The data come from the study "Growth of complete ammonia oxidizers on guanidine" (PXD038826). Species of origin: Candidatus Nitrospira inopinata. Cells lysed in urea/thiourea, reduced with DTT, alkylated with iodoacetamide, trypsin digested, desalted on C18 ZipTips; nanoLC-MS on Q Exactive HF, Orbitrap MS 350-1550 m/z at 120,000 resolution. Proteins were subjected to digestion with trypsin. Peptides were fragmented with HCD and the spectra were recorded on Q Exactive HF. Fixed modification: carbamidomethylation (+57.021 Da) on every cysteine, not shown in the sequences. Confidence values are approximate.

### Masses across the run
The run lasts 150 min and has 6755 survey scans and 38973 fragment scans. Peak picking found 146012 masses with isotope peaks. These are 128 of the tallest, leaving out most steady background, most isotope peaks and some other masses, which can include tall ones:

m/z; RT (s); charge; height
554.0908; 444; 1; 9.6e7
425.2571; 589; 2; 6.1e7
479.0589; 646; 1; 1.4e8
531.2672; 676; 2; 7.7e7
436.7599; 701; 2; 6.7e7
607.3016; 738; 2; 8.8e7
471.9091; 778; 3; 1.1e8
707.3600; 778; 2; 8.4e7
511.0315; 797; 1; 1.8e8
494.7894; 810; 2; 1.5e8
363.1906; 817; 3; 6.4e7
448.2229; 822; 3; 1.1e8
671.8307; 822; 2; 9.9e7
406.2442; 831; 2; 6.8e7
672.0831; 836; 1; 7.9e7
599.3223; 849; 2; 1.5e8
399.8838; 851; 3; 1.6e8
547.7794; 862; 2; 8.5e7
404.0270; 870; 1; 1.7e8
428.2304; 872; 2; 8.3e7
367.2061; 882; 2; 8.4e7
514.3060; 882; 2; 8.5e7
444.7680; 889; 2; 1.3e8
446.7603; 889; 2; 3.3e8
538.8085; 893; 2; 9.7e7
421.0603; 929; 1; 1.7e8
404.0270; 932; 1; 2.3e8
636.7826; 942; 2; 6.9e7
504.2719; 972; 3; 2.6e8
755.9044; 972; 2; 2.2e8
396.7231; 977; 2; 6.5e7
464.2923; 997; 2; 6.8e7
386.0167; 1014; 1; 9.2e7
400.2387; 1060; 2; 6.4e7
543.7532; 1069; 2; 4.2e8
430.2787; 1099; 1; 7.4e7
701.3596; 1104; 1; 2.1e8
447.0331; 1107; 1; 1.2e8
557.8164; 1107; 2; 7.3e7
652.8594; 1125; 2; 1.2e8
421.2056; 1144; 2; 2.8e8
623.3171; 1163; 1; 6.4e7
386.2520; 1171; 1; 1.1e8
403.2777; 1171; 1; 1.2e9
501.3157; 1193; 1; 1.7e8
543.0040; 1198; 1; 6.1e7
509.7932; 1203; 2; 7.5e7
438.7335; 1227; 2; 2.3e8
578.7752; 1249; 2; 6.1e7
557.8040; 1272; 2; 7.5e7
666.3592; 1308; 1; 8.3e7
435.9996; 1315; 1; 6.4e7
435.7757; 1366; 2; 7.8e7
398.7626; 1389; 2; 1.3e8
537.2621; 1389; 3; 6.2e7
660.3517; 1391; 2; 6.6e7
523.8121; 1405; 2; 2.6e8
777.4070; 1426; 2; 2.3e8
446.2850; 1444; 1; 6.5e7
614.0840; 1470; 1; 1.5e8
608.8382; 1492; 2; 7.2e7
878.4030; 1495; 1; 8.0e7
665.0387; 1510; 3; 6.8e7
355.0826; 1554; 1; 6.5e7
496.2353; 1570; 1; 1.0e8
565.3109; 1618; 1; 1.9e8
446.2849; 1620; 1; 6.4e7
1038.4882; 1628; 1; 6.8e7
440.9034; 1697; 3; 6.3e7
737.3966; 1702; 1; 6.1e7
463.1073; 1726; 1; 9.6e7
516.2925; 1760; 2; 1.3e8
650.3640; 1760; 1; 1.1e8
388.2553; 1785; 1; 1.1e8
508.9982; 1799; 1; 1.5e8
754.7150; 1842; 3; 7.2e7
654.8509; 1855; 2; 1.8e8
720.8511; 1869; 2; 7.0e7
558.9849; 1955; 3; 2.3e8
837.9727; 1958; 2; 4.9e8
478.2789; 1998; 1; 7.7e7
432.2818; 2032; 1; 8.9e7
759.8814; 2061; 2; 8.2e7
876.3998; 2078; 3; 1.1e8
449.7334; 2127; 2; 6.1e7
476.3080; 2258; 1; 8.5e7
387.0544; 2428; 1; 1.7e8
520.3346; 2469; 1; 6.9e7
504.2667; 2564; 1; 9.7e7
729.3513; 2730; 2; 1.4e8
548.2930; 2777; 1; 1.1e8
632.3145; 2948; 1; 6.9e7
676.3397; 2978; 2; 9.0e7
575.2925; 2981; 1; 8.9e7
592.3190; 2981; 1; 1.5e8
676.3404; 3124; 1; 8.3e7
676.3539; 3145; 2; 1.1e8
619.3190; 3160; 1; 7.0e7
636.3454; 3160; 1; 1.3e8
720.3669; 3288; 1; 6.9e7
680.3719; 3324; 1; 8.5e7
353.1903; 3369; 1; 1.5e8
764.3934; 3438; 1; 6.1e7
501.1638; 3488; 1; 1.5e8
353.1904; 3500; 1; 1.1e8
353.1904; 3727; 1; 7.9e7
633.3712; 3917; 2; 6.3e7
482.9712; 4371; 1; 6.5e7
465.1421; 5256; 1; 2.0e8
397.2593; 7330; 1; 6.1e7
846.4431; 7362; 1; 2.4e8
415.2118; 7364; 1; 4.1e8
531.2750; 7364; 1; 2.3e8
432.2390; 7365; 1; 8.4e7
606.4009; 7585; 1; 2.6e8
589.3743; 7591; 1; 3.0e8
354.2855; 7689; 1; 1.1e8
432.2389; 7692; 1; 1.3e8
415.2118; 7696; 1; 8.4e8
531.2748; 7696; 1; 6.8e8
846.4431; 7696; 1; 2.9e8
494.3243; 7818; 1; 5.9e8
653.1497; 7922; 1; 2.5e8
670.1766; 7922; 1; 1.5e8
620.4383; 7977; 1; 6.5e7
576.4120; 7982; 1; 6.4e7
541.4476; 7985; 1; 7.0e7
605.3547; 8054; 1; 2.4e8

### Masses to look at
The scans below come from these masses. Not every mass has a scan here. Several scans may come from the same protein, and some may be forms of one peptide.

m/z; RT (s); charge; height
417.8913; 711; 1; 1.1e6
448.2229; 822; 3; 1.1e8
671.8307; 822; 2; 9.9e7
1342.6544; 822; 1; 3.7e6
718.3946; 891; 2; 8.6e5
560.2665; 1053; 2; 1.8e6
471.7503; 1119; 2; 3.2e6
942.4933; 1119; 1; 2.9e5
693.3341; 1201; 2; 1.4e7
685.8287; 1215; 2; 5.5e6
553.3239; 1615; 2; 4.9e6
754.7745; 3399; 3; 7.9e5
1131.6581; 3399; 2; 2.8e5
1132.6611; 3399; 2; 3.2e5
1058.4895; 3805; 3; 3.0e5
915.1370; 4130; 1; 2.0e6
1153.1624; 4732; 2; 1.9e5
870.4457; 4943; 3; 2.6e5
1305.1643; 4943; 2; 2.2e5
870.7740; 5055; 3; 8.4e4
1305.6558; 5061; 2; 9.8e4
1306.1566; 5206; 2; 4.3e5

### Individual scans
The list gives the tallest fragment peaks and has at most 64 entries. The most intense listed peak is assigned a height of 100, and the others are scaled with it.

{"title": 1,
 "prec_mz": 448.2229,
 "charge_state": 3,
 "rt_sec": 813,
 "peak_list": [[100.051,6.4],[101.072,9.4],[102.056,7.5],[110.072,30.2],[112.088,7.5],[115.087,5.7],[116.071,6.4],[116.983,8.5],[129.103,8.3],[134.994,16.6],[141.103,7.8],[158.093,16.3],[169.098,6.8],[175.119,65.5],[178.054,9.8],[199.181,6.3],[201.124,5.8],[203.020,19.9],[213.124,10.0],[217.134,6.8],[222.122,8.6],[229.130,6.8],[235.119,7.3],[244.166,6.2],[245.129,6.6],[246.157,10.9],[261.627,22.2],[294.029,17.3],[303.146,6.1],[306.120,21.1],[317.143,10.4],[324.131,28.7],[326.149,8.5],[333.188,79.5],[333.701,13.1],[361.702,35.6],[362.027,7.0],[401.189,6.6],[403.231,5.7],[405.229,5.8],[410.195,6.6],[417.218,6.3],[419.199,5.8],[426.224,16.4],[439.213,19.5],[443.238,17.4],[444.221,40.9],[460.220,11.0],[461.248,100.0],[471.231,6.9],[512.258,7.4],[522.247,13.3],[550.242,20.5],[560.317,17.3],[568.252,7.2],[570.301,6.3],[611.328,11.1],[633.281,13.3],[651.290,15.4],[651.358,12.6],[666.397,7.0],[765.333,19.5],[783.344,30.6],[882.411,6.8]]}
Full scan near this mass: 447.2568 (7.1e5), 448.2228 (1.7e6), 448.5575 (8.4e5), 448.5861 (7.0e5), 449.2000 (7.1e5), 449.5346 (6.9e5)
Suggested sequence: EGHPFTNVQSAR (99%)
Ions assigned: 461.248 -> y4, 333.188 -> y3, 175.119 -> y1, 444.221 -> y4-17, 783.344 -> b7, 110.072 -> Imm-H, 324.131 -> b3, 306.120 -> b3-18, 550.242 -> b5-18, 439.213 -> internal GHPF, 765.333 -> b7-18, 443.238 -> y4-18, 560.317 -> y5, 158.093 -> y1-17, 651.290 -> b6-18, 460.220 -> internal PFTN, 246.157 -> y2, 101.072 -> Imm-Q, 222.122 -> y4-18^2, 326.149 -> b6-18^2, 102.056 -> a1, 112.088 -> Imm-R-17, 235.119 -> internal HP, 568.252 -> b5, 217.134 -> internal PF-28, 229.130 -> y2-17, 882.411 -> b8, 245.129 -> internal PF

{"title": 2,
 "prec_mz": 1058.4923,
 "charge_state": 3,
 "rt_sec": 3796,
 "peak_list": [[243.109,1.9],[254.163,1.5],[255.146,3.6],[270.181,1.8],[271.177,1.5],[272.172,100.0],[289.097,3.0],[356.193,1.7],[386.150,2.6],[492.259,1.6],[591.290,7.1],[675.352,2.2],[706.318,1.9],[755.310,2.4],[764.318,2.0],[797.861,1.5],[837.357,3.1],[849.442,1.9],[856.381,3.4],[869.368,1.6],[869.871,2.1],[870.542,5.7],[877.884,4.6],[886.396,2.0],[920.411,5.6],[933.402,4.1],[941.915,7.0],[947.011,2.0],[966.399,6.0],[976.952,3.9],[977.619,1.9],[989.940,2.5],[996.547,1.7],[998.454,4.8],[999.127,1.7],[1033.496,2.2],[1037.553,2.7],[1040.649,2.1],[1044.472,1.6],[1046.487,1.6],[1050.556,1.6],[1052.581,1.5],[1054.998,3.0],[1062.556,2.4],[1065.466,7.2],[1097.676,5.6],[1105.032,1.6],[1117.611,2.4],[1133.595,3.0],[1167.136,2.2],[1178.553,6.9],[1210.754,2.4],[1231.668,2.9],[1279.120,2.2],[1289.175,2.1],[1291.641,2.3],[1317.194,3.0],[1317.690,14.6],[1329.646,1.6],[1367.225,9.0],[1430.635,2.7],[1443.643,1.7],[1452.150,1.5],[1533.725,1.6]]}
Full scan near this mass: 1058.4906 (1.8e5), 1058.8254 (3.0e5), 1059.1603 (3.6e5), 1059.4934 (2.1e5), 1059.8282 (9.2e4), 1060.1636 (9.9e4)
Suggested sequence: [Carbamyl]-GMGPMTHEEREQTLNQLLVEMDGFDPR (85%) or none of these (15%)
Ions assigned: 272.172 -> y2, 1065.466 -> y9, 591.290 -> y5, 941.915 -> b16^2, 1178.553 -> y10, 966.399 -> y8, 998.454 -> b17^2, 877.884 -> b15^2, 933.402 -> b16-17^2, 255.146 -> y2-17, 837.357 -> y7, 289.097 -> b3, 1054.998 -> b18^2, 386.150 -> b4, 989.940 -> b17-17^2, 1291.641 -> y11, 869.871 -> b15-17^2 isotope, 764.318 -> b13^2, 243.109 -> internal NQ, 706.318 -> y6, 356.193 -> internal LNQ, 1046.487 -> b18-17^2, 869.368 -> b15-17^2, 254.163 -> y2-18

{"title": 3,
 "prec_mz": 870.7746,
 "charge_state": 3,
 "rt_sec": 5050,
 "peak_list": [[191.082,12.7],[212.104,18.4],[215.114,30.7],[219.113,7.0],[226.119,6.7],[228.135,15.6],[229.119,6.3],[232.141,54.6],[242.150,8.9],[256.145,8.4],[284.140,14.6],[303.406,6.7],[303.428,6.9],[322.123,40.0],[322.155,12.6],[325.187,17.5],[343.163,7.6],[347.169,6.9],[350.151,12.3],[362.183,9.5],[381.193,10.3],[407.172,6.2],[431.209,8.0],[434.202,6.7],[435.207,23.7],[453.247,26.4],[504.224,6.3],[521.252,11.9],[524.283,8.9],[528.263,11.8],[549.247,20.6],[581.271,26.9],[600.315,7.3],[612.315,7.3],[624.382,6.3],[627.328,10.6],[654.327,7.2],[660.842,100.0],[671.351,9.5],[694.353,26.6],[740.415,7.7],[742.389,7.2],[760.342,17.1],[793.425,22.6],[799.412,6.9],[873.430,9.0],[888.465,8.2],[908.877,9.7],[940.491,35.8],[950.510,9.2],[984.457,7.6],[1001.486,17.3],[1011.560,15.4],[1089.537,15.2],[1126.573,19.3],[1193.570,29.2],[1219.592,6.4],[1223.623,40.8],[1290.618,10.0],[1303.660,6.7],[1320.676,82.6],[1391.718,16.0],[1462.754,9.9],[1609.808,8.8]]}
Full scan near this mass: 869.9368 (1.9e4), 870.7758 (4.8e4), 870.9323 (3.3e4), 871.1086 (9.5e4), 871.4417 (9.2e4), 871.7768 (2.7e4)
Suggested sequence: YWGAAPNLQFAAPPWFVLFSN[Deamidated]GR (99%)
Ions assigned: 660.842 -> y11^2, 1320.676 -> y11, 232.141 -> y2, 1223.623 -> y10, 940.491 -> y8, 215.114 -> y2-17, 581.271 -> y5, 694.353 -> y6, 453.247 -> internal PNLQ, 793.425 -> y7, 549.247 -> b5, 1126.573 -> y9, 212.104 -> internal PN, 325.187 -> internal PNL, 1001.486 -> b9, 760.342 -> b7, 1391.718 -> y12, 228.135 -> internal NL, 284.140 -> internal PW, 322.155 -> a2, 350.151 -> b2, 521.252 -> a5, 528.263 -> internal PPWF, 627.328 -> internal PPWFV, 381.193 -> internal PPW, 1290.618 -> b12, 1462.754 -> y13, 671.351 -> internal PNLQFA, 873.430 -> b8, 242.150 -> internal LQ, 1609.808 -> y14, 256.145 -> internal PW-28, 431.209 -> internal PWF, 740.415 -> internal PPWFVL, 984.457 -> b9-17, 600.315 -> internal PNLQF, 612.315 -> y10^2, 219.113 -> internal FA, 347.169 -> y3, 434.202 -> y4, 1303.660 -> y11-17, 1219.592 -> b11, 407.172 -> b3

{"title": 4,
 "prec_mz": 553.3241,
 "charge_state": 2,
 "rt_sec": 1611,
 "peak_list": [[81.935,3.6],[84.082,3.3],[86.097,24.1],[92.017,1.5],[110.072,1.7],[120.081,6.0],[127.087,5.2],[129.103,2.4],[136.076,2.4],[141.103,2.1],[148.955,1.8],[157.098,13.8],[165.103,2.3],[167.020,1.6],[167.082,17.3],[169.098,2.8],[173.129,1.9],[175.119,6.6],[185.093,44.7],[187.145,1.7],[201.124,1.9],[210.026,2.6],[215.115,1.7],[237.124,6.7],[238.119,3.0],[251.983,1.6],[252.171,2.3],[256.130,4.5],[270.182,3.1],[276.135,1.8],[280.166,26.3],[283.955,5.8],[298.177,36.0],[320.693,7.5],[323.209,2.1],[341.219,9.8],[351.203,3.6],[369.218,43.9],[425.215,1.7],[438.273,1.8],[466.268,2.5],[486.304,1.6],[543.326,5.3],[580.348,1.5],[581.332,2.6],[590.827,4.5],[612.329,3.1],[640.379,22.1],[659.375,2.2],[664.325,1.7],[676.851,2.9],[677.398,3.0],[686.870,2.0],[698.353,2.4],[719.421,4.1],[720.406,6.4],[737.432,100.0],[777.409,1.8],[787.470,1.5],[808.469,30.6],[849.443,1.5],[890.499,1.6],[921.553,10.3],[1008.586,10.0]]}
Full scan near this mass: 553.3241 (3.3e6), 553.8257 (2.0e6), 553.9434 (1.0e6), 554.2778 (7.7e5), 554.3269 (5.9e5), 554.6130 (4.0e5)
Suggested sequence: PSIAPPGPTLR (99%)
Ions assigned: 737.432 -> y7, 185.093 -> b2, 369.218 -> b4, 298.177 -> b3, 808.469 -> y8, 280.166 -> b3-18, 86.097 -> Imm-L/I, 640.379 -> y6, 167.082 -> b2-18, 157.098 -> a2, 921.553 -> y9, 1008.586 -> y10, 341.219 -> a4, 320.693 -> y6^2, 175.119 -> y1, 720.406 -> y7-17, 543.326 -> y5, 256.130 -> internal GPT, 719.421 -> y7-18, 351.203 -> b4-18, 270.182 -> a3, 238.119 -> internal GPT-18, 169.098 -> internal AP, 466.268 -> b5, 141.103 -> internal AP-28, 173.129 -> internal SI-28, 201.124 -> internal SI, 438.273 -> a5, 486.304 -> y4

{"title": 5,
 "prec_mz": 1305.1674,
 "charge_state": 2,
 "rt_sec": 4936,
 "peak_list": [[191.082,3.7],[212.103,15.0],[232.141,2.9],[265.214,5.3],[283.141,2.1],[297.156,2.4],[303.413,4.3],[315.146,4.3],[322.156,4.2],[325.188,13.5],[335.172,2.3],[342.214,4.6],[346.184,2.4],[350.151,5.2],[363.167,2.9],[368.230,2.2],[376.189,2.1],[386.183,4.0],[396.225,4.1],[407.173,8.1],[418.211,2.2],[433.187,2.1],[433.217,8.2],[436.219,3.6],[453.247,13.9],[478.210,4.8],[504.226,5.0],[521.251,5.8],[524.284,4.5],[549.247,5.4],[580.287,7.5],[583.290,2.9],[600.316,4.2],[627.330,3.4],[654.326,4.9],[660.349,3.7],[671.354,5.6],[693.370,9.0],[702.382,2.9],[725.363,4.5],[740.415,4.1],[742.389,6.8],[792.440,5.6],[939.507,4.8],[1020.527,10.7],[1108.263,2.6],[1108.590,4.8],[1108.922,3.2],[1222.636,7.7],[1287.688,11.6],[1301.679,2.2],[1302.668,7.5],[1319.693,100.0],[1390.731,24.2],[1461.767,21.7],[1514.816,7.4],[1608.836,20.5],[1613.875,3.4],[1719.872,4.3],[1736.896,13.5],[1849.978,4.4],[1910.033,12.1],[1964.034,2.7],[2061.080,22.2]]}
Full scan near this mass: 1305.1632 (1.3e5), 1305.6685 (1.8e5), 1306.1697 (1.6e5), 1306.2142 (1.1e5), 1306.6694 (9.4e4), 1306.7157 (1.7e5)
Against scan 3, this peptide measures about 0.98 Da lighter. Recurring here: that scan's b2, b3, b5 and y2. Shifted by that mass: that scan's y3 to 346.184, y4 to 433.217, y5 to 580.287, y6 to 693.370, y7 to 792.440.
Suggested sequence: YWGAAPNLQFAAPPWFVLFSNGR (99%)
Ions assigned: 1319.693 -> y11, 1390.731 -> y12, 2061.080 -> y18, 1461.767 -> y13, 1608.836 -> y14, 212.103 -> internal PN, 453.247 -> internal PNLQ, 325.188 -> internal PNL, 1736.896 -> y15, 693.370 -> y6, 433.217 -> y4, 407.173 -> b3, 1222.636 -> y10, 1302.668 -> y11-17, 580.287 -> y5, 521.251 -> a5, 671.354 -> internal PNLQFA, 792.440 -> y7, 549.247 -> b5, 350.151 -> b2, 939.507 -> y8, 478.210 -> b4, 1849.978 -> y16, 315.146 -> internal WGA, 1719.872 -> y15-17, 322.156 -> a2, 600.316 -> internal PNLQF, 396.225 -> internal APNL, 740.415 -> internal PPWFVL, 386.183 -> internal WGAA, 660.349 -> y11^2, 627.330 -> internal PPWFV, 232.141 -> y2, 1964.034 -> y17, 297.156 -> internal GAAP, 346.184 -> y3, 418.211 -> internal QFAA, 1301.679 -> y11-18, 283.141 -> internal APN

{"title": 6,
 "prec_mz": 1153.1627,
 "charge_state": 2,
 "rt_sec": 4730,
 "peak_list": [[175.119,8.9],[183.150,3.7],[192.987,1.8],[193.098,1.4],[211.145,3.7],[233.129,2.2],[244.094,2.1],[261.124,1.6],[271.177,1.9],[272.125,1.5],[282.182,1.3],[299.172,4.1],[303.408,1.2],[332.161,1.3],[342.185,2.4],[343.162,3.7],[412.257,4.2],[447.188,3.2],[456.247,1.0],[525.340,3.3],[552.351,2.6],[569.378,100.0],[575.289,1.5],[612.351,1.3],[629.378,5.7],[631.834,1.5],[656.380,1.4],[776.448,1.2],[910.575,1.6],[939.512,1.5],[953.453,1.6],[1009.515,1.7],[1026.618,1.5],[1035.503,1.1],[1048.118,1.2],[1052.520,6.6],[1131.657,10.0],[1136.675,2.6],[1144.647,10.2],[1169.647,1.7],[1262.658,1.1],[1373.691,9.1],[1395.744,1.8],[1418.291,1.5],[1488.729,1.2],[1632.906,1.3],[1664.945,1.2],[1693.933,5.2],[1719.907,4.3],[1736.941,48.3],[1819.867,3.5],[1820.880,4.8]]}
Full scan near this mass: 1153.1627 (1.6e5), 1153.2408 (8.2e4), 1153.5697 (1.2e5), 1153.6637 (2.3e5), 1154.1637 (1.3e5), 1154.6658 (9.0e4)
Suggested sequence: [Carbamyl]-VGVILMAATNRPEILDPALLR (35%) or none of these (65%)
Ions assigned: 569.378 -> y5, 1736.941 -> b16, 1144.647 -> p-17^2, 175.119 -> y1, 1719.907 -> b16-17, 412.257 -> b4, 299.172 -> b3, 525.340 -> b5, 1136.675 -> y10, 552.351 -> y5-17, 271.177 -> a3, 1395.744 -> b13, 1169.647 -> b11, 910.575 -> y8, 656.380 -> b6, 1632.906 -> y15-17, 282.182 -> internal PAL

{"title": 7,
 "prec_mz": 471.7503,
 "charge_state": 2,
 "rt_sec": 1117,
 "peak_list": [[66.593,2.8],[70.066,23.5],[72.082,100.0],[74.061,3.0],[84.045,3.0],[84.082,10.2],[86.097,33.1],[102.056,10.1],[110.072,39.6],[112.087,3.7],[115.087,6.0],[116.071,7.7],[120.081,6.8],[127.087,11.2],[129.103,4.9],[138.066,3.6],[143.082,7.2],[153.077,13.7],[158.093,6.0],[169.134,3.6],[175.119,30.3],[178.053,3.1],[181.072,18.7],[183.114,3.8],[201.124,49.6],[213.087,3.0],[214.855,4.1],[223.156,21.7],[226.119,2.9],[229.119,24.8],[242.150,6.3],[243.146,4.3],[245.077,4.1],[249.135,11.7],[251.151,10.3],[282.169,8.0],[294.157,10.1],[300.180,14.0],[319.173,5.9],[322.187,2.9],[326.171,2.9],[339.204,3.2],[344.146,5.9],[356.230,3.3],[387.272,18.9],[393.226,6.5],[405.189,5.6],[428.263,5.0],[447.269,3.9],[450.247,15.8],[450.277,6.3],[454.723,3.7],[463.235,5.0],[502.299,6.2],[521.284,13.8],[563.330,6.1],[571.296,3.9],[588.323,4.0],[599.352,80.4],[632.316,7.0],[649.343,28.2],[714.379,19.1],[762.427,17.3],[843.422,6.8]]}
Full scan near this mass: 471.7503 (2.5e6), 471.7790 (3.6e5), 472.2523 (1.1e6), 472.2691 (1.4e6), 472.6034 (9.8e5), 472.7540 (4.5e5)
Suggested sequence: VEDPDLVR (99%)
Ions assigned: 72.082 -> Imm-V, 599.352 -> y5, 201.124 -> a2, 86.097 -> Imm-L/I, 175.119 -> y1, 229.119 -> b2, 70.066 -> Imm-P, 714.379 -> y6, 387.272 -> y3, 300.180 -> y5^2, 102.056 -> Imm-E, 843.422 -> y7, 502.299 -> y4, 158.093 -> y1-17, 344.146 -> b3, 463.235 -> p-17^2, 245.077 -> internal ED, 112.087 -> Imm-R-17, 84.045 -> Imm-E-18, 213.087 -> internal DP, 326.171 -> internal PDL

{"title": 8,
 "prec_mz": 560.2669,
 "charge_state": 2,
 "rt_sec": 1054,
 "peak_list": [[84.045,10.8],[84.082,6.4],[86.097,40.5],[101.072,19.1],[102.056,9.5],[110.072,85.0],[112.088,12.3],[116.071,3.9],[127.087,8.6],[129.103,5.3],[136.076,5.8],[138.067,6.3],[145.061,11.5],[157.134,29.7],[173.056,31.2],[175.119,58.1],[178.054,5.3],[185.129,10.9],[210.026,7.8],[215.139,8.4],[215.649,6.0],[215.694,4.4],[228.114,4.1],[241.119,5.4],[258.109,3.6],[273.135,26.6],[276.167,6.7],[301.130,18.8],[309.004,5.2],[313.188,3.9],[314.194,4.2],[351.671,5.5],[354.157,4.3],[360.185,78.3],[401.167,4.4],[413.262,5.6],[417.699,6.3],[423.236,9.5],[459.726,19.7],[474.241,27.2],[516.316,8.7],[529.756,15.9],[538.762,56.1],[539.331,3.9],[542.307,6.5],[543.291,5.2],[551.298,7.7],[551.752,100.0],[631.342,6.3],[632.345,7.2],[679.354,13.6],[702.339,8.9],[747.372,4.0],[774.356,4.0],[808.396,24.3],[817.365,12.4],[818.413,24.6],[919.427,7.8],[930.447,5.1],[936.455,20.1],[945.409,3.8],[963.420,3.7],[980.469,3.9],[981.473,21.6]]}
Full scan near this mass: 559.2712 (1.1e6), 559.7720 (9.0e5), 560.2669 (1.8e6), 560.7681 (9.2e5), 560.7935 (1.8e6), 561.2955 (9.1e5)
Suggested sequence: [Carbamyl]-EIDCEVRR (90%)
Ions assigned: 551.752 -> p-17^2, 360.185 -> y5^2, 175.119 -> y1, 86.097 -> Imm-L/I, 173.056 -> b1, 474.241 -> y7^2, 817.365 -> y6-17, 112.088 -> Imm-R-17, 145.061 -> a1, 84.045 -> Imm-E-18, 102.056 -> Imm-E, 702.339 -> y5-17, 542.307 -> y4-17, 417.699 -> y6^2, 413.262 -> y3-17, 351.671 -> y5-17^2, 930.447 -> y7-17, 401.167 -> b3, 314.194 -> y2-17, 945.409 -> b7

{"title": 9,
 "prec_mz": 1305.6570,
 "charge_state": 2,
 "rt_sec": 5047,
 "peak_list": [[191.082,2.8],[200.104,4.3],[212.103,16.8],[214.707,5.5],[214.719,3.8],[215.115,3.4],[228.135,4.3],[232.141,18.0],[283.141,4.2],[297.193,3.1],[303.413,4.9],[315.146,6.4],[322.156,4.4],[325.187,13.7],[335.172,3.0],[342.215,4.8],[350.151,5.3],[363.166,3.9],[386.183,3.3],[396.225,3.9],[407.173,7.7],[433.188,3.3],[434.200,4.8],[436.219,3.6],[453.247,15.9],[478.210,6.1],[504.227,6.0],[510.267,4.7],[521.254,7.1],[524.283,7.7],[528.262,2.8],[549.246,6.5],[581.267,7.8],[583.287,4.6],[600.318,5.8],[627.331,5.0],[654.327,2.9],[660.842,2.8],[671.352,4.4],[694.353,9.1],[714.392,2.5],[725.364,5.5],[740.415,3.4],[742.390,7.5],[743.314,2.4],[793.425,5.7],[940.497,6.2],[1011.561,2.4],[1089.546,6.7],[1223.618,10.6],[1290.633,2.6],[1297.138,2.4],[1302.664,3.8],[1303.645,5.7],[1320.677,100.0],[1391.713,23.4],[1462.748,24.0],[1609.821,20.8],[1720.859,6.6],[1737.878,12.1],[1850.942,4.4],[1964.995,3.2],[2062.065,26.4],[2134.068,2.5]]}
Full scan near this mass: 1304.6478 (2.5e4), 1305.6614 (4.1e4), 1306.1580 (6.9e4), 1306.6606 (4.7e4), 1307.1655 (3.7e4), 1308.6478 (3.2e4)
The same neutral mass as scan 3, in a different charge state and at about the same time. Shared peaks include scan 3's y7, y8, y10, y11, y11^2, y12, y13 and y14.
Suggested sequence: YWGAAPNLQFAAPPWFVLFSN[Deamidated]GR (99%)
Ions assigned: 1320.677 -> y11, 2062.065 -> y18, 1462.748 -> y13, 1391.713 -> y12, 1609.821 -> y14, 232.141 -> y2, 212.103 -> internal PN, 453.247 -> internal PNLQ, 325.187 -> internal PNL, 1737.878 -> y15, 1223.618 -> y10, 694.353 -> y6, 581.267 -> y5, 407.173 -> b3, 521.254 -> a5, 1720.859 -> y15-17, 549.246 -> b5, 315.146 -> internal WGA, 940.497 -> y8, 478.210 -> b4, 600.318 -> internal PNLQF, 793.425 -> y7, 1303.645 -> y11-17, 350.151 -> b2, 627.331 -> internal PPWFV, 434.200 -> y4, 322.156 -> a2, 671.352 -> internal PNLQFA, 228.135 -> internal NL, 200.104 -> internal GAA, 283.141 -> internal APN, 396.225 -> internal APNL, 1302.664 -> y11-18, 740.415 -> internal PPWFVL, 215.115 -> y2-17, 386.183 -> internal WGAA, 1964.995 -> y17, 528.262 -> internal PPWF, 660.842 -> y11^2, 1290.633 -> b12, 743.314 -> b7-17, 1297.138 -> p-17^2

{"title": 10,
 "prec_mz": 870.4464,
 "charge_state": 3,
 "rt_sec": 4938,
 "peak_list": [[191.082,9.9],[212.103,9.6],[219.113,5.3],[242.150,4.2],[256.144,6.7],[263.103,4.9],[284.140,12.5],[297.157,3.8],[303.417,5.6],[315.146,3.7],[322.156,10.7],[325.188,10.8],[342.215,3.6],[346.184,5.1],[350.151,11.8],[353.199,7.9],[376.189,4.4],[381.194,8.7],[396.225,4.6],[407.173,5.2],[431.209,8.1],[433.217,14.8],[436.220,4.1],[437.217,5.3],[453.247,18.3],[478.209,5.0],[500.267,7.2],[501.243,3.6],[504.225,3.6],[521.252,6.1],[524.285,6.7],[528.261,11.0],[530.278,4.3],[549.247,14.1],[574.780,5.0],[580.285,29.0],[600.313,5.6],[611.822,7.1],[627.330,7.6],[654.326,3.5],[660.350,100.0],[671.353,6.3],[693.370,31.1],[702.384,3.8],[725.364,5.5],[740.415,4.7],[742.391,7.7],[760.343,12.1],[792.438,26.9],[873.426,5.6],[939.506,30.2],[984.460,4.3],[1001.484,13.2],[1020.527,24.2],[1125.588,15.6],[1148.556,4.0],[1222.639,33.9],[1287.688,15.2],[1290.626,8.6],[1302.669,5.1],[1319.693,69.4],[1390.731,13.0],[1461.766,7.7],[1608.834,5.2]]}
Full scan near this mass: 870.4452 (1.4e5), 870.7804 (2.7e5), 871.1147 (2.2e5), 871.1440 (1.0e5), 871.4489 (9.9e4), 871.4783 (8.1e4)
The same neutral mass as scan 5, at another charge and at about the same time. Recurring here: that scan's y7, y8, y10, y11, y11^2, y12, y13 and y14.
Suggested sequence: YWGAAPNLQFAAPPWFVLFSNGR (99%)
Ions assigned: 660.350 -> y11^2, 1319.693 -> y11, 1222.639 -> y10, 693.370 -> y6, 939.506 -> y8, 580.285 -> y5, 792.438 -> y7, 453.247 -> internal PNLQ, 1125.588 -> y9, 433.217 -> y4, 549.247 -> b5, 1001.484 -> b9, 1390.731 -> y12, 284.140 -> internal PW, 760.343 -> b7, 350.151 -> b2, 528.261 -> internal PPWF, 325.188 -> internal PNL, 322.156 -> a2, 212.103 -> internal PN, 381.194 -> internal PPW, 1290.626 -> b12, 431.209 -> internal PWF, 1461.766 -> y13, 627.330 -> internal PPWFV, 611.822 -> y10^2, 256.144 -> internal PW-28, 671.353 -> internal PNLQFA, 521.252 -> a5, 873.426 -> b8, 600.313 -> internal PNLQF, 219.113 -> internal FA, 407.173 -> b3, 1608.834 -> y14, 1302.669 -> y11-17, 346.184 -> y3, 478.209 -> b4, 740.415 -> internal PPWFVL, 396.225 -> internal APNL, 984.460 -> b9-17, 530.278 -> internal PWFV, 242.150 -> internal LQ, 1148.556 -> b10, 297.157 -> internal GAAP, 315.146 -> internal WGA
Probably mixed in: DFLVNLPAQVGGLPAVPSIGWTFGR (3+), giving 263.103 -> b2, 376.189 -> b3, 702.384 -> b6, 1020.527 -> y9, 1287.688 -> y12

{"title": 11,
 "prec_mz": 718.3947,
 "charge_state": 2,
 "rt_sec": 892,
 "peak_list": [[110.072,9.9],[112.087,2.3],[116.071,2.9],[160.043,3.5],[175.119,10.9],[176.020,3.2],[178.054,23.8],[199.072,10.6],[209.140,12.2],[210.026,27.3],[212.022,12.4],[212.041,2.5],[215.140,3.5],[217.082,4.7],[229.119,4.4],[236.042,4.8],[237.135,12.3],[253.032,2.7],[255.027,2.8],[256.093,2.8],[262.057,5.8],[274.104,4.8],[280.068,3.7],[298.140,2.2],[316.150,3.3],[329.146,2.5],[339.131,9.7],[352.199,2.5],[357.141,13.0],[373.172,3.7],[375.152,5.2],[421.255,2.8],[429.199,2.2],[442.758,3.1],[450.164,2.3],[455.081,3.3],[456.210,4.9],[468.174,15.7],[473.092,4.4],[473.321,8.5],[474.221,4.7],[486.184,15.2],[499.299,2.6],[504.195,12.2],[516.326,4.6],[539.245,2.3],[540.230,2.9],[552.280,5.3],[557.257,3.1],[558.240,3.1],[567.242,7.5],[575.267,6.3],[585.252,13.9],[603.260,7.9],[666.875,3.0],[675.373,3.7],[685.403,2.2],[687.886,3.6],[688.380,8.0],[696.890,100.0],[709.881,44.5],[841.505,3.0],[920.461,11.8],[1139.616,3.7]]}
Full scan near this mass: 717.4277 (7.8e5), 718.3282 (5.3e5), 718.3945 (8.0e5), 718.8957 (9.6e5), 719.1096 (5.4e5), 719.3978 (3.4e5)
Suggested sequence: HVTVDRPDK[Carbamyl]LGR (30%) or none of these (70%)
Ions assigned: 709.881 -> p-17^2, 237.135 -> b2, 209.140 -> a2, 920.461 -> b8, 175.119 -> y1, 110.072 -> Imm-H, 552.280 -> b5, 516.326 -> y4, 316.150 -> internal TVD, 442.758 -> y7^2, 499.299 -> y4-17, 112.087 -> Imm-R-17, 298.140 -> internal TVD-18

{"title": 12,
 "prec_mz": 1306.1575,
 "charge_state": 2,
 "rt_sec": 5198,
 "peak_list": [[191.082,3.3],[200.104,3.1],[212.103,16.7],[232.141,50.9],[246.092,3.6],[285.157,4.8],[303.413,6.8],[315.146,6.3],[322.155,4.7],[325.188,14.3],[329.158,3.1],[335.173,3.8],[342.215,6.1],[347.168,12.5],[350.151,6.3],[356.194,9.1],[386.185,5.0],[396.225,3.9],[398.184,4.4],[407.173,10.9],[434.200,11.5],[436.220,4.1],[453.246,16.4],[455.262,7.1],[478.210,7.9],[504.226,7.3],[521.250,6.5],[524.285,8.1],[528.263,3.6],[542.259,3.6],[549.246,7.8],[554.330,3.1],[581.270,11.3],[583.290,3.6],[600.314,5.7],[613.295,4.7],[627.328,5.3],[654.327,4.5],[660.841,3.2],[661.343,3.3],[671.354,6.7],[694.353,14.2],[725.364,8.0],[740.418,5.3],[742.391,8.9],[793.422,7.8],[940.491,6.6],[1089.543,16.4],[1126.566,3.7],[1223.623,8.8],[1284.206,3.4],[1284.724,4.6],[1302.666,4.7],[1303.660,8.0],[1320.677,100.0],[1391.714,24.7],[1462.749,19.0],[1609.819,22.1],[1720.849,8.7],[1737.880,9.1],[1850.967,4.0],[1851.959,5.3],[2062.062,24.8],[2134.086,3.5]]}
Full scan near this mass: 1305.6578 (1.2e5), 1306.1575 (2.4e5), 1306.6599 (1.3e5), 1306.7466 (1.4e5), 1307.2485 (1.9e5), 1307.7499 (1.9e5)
Suggested sequence: YWGAAPNLQFAAPPWFVLFSN[Deamidated]GR isolated at M+1 (40%) or none of these (60%)
Ions assigned: 1320.677 -> y11, 232.141 -> y2, 2062.062 -> y18, 1391.714 -> y12, 1609.819 -> y14, 1462.749 -> y13, 212.103 -> internal PN, 453.246 -> internal PNLQ, 325.188 -> internal PNL, 694.353 -> y6, 347.168 -> y3, 434.200 -> y4, 581.270 -> y5, 407.173 -> b3, 1737.880 -> y15, 356.194 -> internal NLQ, 1223.623 -> y10, 1720.849 -> y15-17, 1303.660 -> y11-17, 478.210 -> b4, 549.246 -> b5, 793.422 -> y7, 671.354 -> internal PNLQFA, 940.491 -> y8, 521.250 -> a5, 350.151 -> b2, 315.146 -> internal WGA, 600.314 -> internal PNLQF, 627.328 -> internal PPWFV, 1851.959 -> y16 isotope, 740.418 -> internal PPWFVL, 386.185 -> internal WGAA, 1302.666 -> y11-18, 322.155 -> a2, 1850.967 -> y16, 396.225 -> internal APNL, 1126.566 -> y9, 528.263 -> internal PPWF, 661.343 -> y11^2 isotope, 660.841 -> y11^2, 200.104 -> internal GAA, 329.158 -> y3-18

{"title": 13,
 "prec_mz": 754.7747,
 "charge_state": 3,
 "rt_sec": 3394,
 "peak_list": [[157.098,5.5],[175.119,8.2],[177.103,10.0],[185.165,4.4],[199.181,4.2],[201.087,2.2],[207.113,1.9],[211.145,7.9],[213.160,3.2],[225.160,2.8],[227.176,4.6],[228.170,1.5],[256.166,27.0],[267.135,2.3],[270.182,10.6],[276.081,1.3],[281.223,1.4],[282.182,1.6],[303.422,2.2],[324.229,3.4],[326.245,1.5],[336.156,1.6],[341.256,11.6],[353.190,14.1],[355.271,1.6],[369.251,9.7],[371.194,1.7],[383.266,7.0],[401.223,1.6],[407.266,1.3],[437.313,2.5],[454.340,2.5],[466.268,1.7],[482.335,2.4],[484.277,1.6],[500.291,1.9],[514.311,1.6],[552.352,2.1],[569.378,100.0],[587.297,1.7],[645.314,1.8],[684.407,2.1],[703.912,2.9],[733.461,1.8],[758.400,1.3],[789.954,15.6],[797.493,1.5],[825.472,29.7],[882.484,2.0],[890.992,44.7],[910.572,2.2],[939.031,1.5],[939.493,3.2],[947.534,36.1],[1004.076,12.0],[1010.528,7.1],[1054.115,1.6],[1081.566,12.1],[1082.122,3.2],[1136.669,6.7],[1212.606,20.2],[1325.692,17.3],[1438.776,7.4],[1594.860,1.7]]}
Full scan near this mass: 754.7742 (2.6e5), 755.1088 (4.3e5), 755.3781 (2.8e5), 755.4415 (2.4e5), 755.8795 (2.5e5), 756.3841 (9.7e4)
Suggested sequence: VGVILMAATNRPEILDPALLR (99%)
Ions assigned: 569.378 -> y5, 890.992 -> y16^2, 947.534 -> y17^2, 825.472 -> y15^2, 256.166 -> b3, 789.954 -> b15^2, 1004.076 -> y18^2, 341.256 -> a4, 270.182 -> internal GVI, 369.251 -> b4, 175.119 -> y1, 383.266 -> internal GVIL, 1136.669 -> y10, 157.098 -> b2, 227.176 -> internal IL, 185.165 -> internal VI-28, 199.181 -> internal IL-28, 1082.122 -> y20^2, 213.160 -> internal VI, 703.912 -> y12^2, 454.340 -> a5, 482.335 -> b5, 910.572 -> y8, 684.407 -> b7, 552.352 -> y5-17, 882.484 -> y16-17^2, 282.182 -> internal PAL, 326.245 -> internal VIL, 797.493 -> y7, 228.170 -> a3

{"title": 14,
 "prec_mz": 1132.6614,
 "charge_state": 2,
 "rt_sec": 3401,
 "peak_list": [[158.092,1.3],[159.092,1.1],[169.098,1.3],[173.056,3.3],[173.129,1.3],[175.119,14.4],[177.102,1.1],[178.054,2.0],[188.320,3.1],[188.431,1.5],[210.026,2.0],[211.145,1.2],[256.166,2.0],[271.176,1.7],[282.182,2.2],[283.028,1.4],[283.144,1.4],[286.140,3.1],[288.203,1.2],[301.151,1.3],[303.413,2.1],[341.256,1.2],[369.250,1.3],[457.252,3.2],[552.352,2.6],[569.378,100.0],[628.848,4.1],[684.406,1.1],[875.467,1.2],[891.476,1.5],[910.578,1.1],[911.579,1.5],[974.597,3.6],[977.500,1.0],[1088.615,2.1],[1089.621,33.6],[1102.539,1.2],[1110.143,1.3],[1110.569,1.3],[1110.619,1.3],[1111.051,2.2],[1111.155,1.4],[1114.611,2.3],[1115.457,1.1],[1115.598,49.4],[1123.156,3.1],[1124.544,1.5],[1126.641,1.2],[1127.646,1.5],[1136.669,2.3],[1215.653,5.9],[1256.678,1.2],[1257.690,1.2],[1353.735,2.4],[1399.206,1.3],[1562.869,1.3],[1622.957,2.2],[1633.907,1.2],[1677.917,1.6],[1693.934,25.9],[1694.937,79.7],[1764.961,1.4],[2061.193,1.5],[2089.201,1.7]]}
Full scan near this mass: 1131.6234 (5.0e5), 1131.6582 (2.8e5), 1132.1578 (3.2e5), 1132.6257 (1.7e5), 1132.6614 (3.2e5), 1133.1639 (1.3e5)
Suggested sequence: VGVILMAATNRPEILDPALLR isolated at M+2 (90%)
Ions assigned: 569.378 -> y5, 1694.937 -> b16 isotope, 1693.934 -> b16, 175.119 -> y1, 552.352 -> y5-17, 1136.669 -> y10, 282.182 -> internal PAL, 256.166 -> b3, 271.176 -> y2-17, 2089.201 -> y19-17, 1127.646 -> b11 isotope, 911.579 -> y8 isotope, 369.250 -> b4, 158.092 -> y1-17, 288.203 -> y2, 1126.641 -> b11, 341.256 -> a4, 684.406 -> b7, 910.578 -> y8

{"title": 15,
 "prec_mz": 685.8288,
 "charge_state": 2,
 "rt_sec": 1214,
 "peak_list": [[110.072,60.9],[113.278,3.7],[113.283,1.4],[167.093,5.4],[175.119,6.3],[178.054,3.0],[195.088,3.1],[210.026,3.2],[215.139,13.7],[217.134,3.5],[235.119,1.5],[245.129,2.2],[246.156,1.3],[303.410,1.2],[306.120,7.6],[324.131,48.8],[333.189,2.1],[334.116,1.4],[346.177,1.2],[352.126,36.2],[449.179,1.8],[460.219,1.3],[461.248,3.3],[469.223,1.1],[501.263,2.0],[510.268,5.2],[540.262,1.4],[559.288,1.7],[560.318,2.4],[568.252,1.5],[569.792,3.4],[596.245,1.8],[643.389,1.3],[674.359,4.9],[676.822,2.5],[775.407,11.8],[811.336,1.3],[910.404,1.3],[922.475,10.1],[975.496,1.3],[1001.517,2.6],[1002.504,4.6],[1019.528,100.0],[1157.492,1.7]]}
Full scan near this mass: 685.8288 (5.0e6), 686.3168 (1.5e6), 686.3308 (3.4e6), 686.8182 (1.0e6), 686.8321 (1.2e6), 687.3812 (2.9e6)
Relative to scan 1, the neutral mass is about 28.00 Da heavier. Recurring here: scan 1's y1, y2, y3, y4 and y5. Shifted by that mass: scan 1's b3 to 352.126, b5 to 596.245, b7 to 811.336, b8 to 910.404.
Suggested sequence: [Formyl]-EGHPFTNVQSAR (85%) or none of these (15%)
Ions assigned: 1019.528 -> y9, 110.072 -> Imm-H, 324.131 -> a3, 352.126 -> b3, 775.407 -> y7, 922.475 -> y8, 175.119 -> y1, 167.093 -> internal GH-28, 510.268 -> y9^2, 674.359 -> y6, 1002.504 -> y9-17, 217.134 -> internal PF-28, 569.792 -> y10-18^2, 461.248 -> y4, 195.088 -> internal GH, 1001.517 -> y9-18, 676.822 -> p-18^2, 560.318 -> y5, 245.129 -> internal PF, 333.189 -> y3, 501.263 -> y9-18^2, 596.245 -> b5, 449.179 -> b4, 559.288 -> internal PFTNV, 568.252 -> a5, 235.119 -> internal HP, 334.116 -> b3-18, 246.156 -> y2, 910.404 -> b8, 460.219 -> internal PFTN, 811.336 -> b7, 346.177 -> internal PFT

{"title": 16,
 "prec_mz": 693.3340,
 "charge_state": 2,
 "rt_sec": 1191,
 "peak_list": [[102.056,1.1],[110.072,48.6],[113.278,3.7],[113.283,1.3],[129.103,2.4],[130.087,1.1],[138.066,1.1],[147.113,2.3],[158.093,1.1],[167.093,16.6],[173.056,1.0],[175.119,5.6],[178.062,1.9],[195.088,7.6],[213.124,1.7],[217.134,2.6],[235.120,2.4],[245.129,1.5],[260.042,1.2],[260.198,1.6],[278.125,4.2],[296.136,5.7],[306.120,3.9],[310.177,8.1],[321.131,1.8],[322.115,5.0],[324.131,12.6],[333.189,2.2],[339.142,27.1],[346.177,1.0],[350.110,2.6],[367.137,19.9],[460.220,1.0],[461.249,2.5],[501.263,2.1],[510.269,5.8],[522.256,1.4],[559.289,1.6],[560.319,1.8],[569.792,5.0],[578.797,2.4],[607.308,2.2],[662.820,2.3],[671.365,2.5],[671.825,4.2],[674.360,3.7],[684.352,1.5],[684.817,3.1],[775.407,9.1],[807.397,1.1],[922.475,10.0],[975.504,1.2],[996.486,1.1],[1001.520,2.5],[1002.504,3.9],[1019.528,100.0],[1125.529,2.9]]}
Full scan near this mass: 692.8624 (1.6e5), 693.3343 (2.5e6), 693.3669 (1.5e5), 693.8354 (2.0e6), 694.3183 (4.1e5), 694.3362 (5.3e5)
Relative to scan 1, this peptide measures about 43.01 Da heavier. The peaks in common include that scan's y1, y3, y4 and y5. Moved by the same mass: scan 1's b3 to 367.137.
Suggested sequence: [Carbamyl]-EGHPFTNVQSAR (85%) or none of these (15%)
Ions assigned: 1019.528 -> y9, 110.072 -> Imm-H, 339.142 -> a3, 367.137 -> b3, 167.093 -> internal GH-28, 922.475 -> y8, 775.407 -> y7, 195.088 -> internal GH, 510.269 -> y9^2, 175.119 -> y1, 569.792 -> y10-18^2, 1002.504 -> y9-17, 674.360 -> y6, 684.817 -> p-17^2, 217.134 -> internal PF-28, 1001.520 -> y9-18, 461.249 -> y4, 578.797 -> y10^2, 235.120 -> internal HP, 607.308 -> y11^2, 333.189 -> y3, 501.263 -> y9-18^2, 560.319 -> y5, 559.289 -> internal PFTNV, 245.129 -> internal PF, 102.056 -> Imm-E, 158.093 -> y1-17, 346.177 -> internal PFT, 460.220 -> internal PFTN, 173.056 -> b1

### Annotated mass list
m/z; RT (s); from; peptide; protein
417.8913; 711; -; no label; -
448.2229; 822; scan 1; EGHPFTNVQSAR; Lcl C-terminal domain-containing protein (A0A0S4KRZ4)
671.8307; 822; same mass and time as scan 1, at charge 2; EGHPFTNVQSAR; Lcl C-terminal domain-containing protein (A0A0S4KRZ4)
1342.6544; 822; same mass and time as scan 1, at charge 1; EGHPFTNVQSAR; Lcl C-terminal domain-containing protein (A0A0S4KRZ4)
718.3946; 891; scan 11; HVTVDRPDK[Carbamyl]LGR (only a guess); ftsH, if the peptide is right
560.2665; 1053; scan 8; [Carbamyl]-EIDCEVRR; ftsH
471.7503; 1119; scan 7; VEDPDLVR; ftsH
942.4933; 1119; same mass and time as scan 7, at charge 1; VEDPDLVR; ftsH
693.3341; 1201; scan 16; [Carbamyl]-EGHPFTNVQSAR; Lcl C-terminal domain-containing protein (A0A0S4KRZ4)
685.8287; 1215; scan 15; [Formyl]-EGHPFTNVQSAR; Lcl C-terminal domain-containing protein (A0A0S4KRZ4)
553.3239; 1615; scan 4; PSIAPPGPTLR; Lcl C-terminal domain-containing protein (A0A0S4KRZ4)
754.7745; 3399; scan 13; VGVILMAATNRPEILDPALLR; ftsH
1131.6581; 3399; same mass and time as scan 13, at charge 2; VGVILMAATNRPEILDPALLR; ftsH
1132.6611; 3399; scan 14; VGVILMAATNRPEILDPALLR isolated at M+2; ftsH
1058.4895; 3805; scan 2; [Carbamyl]-GMGPMTHEEREQTLNQLLVEMDGFDPR; ftsH
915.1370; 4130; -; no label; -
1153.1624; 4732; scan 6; [Carbamyl]-VGVILMAATNRPEILDPALLR (only a guess); ftsH, if the peptide is right
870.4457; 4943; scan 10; YWGAAPNLQFAAPPWFVLFSNGR; Lcl C-terminal domain-containing protein (A0A0S4KRZ4)
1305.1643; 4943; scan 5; YWGAAPNLQFAAPPWFVLFSNGR; Lcl C-terminal domain-containing protein (A0A0S4KRZ4)
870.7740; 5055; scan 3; YWGAAPNLQFAAPPWFVLFSN[Deamidated]GR; Lcl C-terminal domain-containing protein (A0A0S4KRZ4)
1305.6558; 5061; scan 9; YWGAAPNLQFAAPPWFVLFSN[Deamidated]GR; Lcl C-terminal domain-containing protein (A0A0S4KRZ4)
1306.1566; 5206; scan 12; YWGAAPNLQFAAPPWFVLFSN[Deamidated]GR isolated at M+1 (only a guess); Lcl C-terminal domain-containing protein (A0A0S4KRZ4), if the peptide is right

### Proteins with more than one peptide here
- Scans 1, 3, 4, 5, 9, 10, 15 and 16: 3 peptides of Lcl C-terminal domain-containing protein (NITINOP_0132, A0A0S4KRZ4, Candidatus Nitrospira). These scans cover residues 115-160 of its 189 residues. Scan 12 may belong here too.
- Scans 2, 7, 8, 13 and 14: 4 peptides of ATP-dependent zinc metalloprotease FtsH (ftsH, A0A0S4KPD8, Candidatus Nitrospira). These scans cover residues 89-96, 275-322 and 557-564 of its 609 residues. Scans 6 and 11 may belong here too.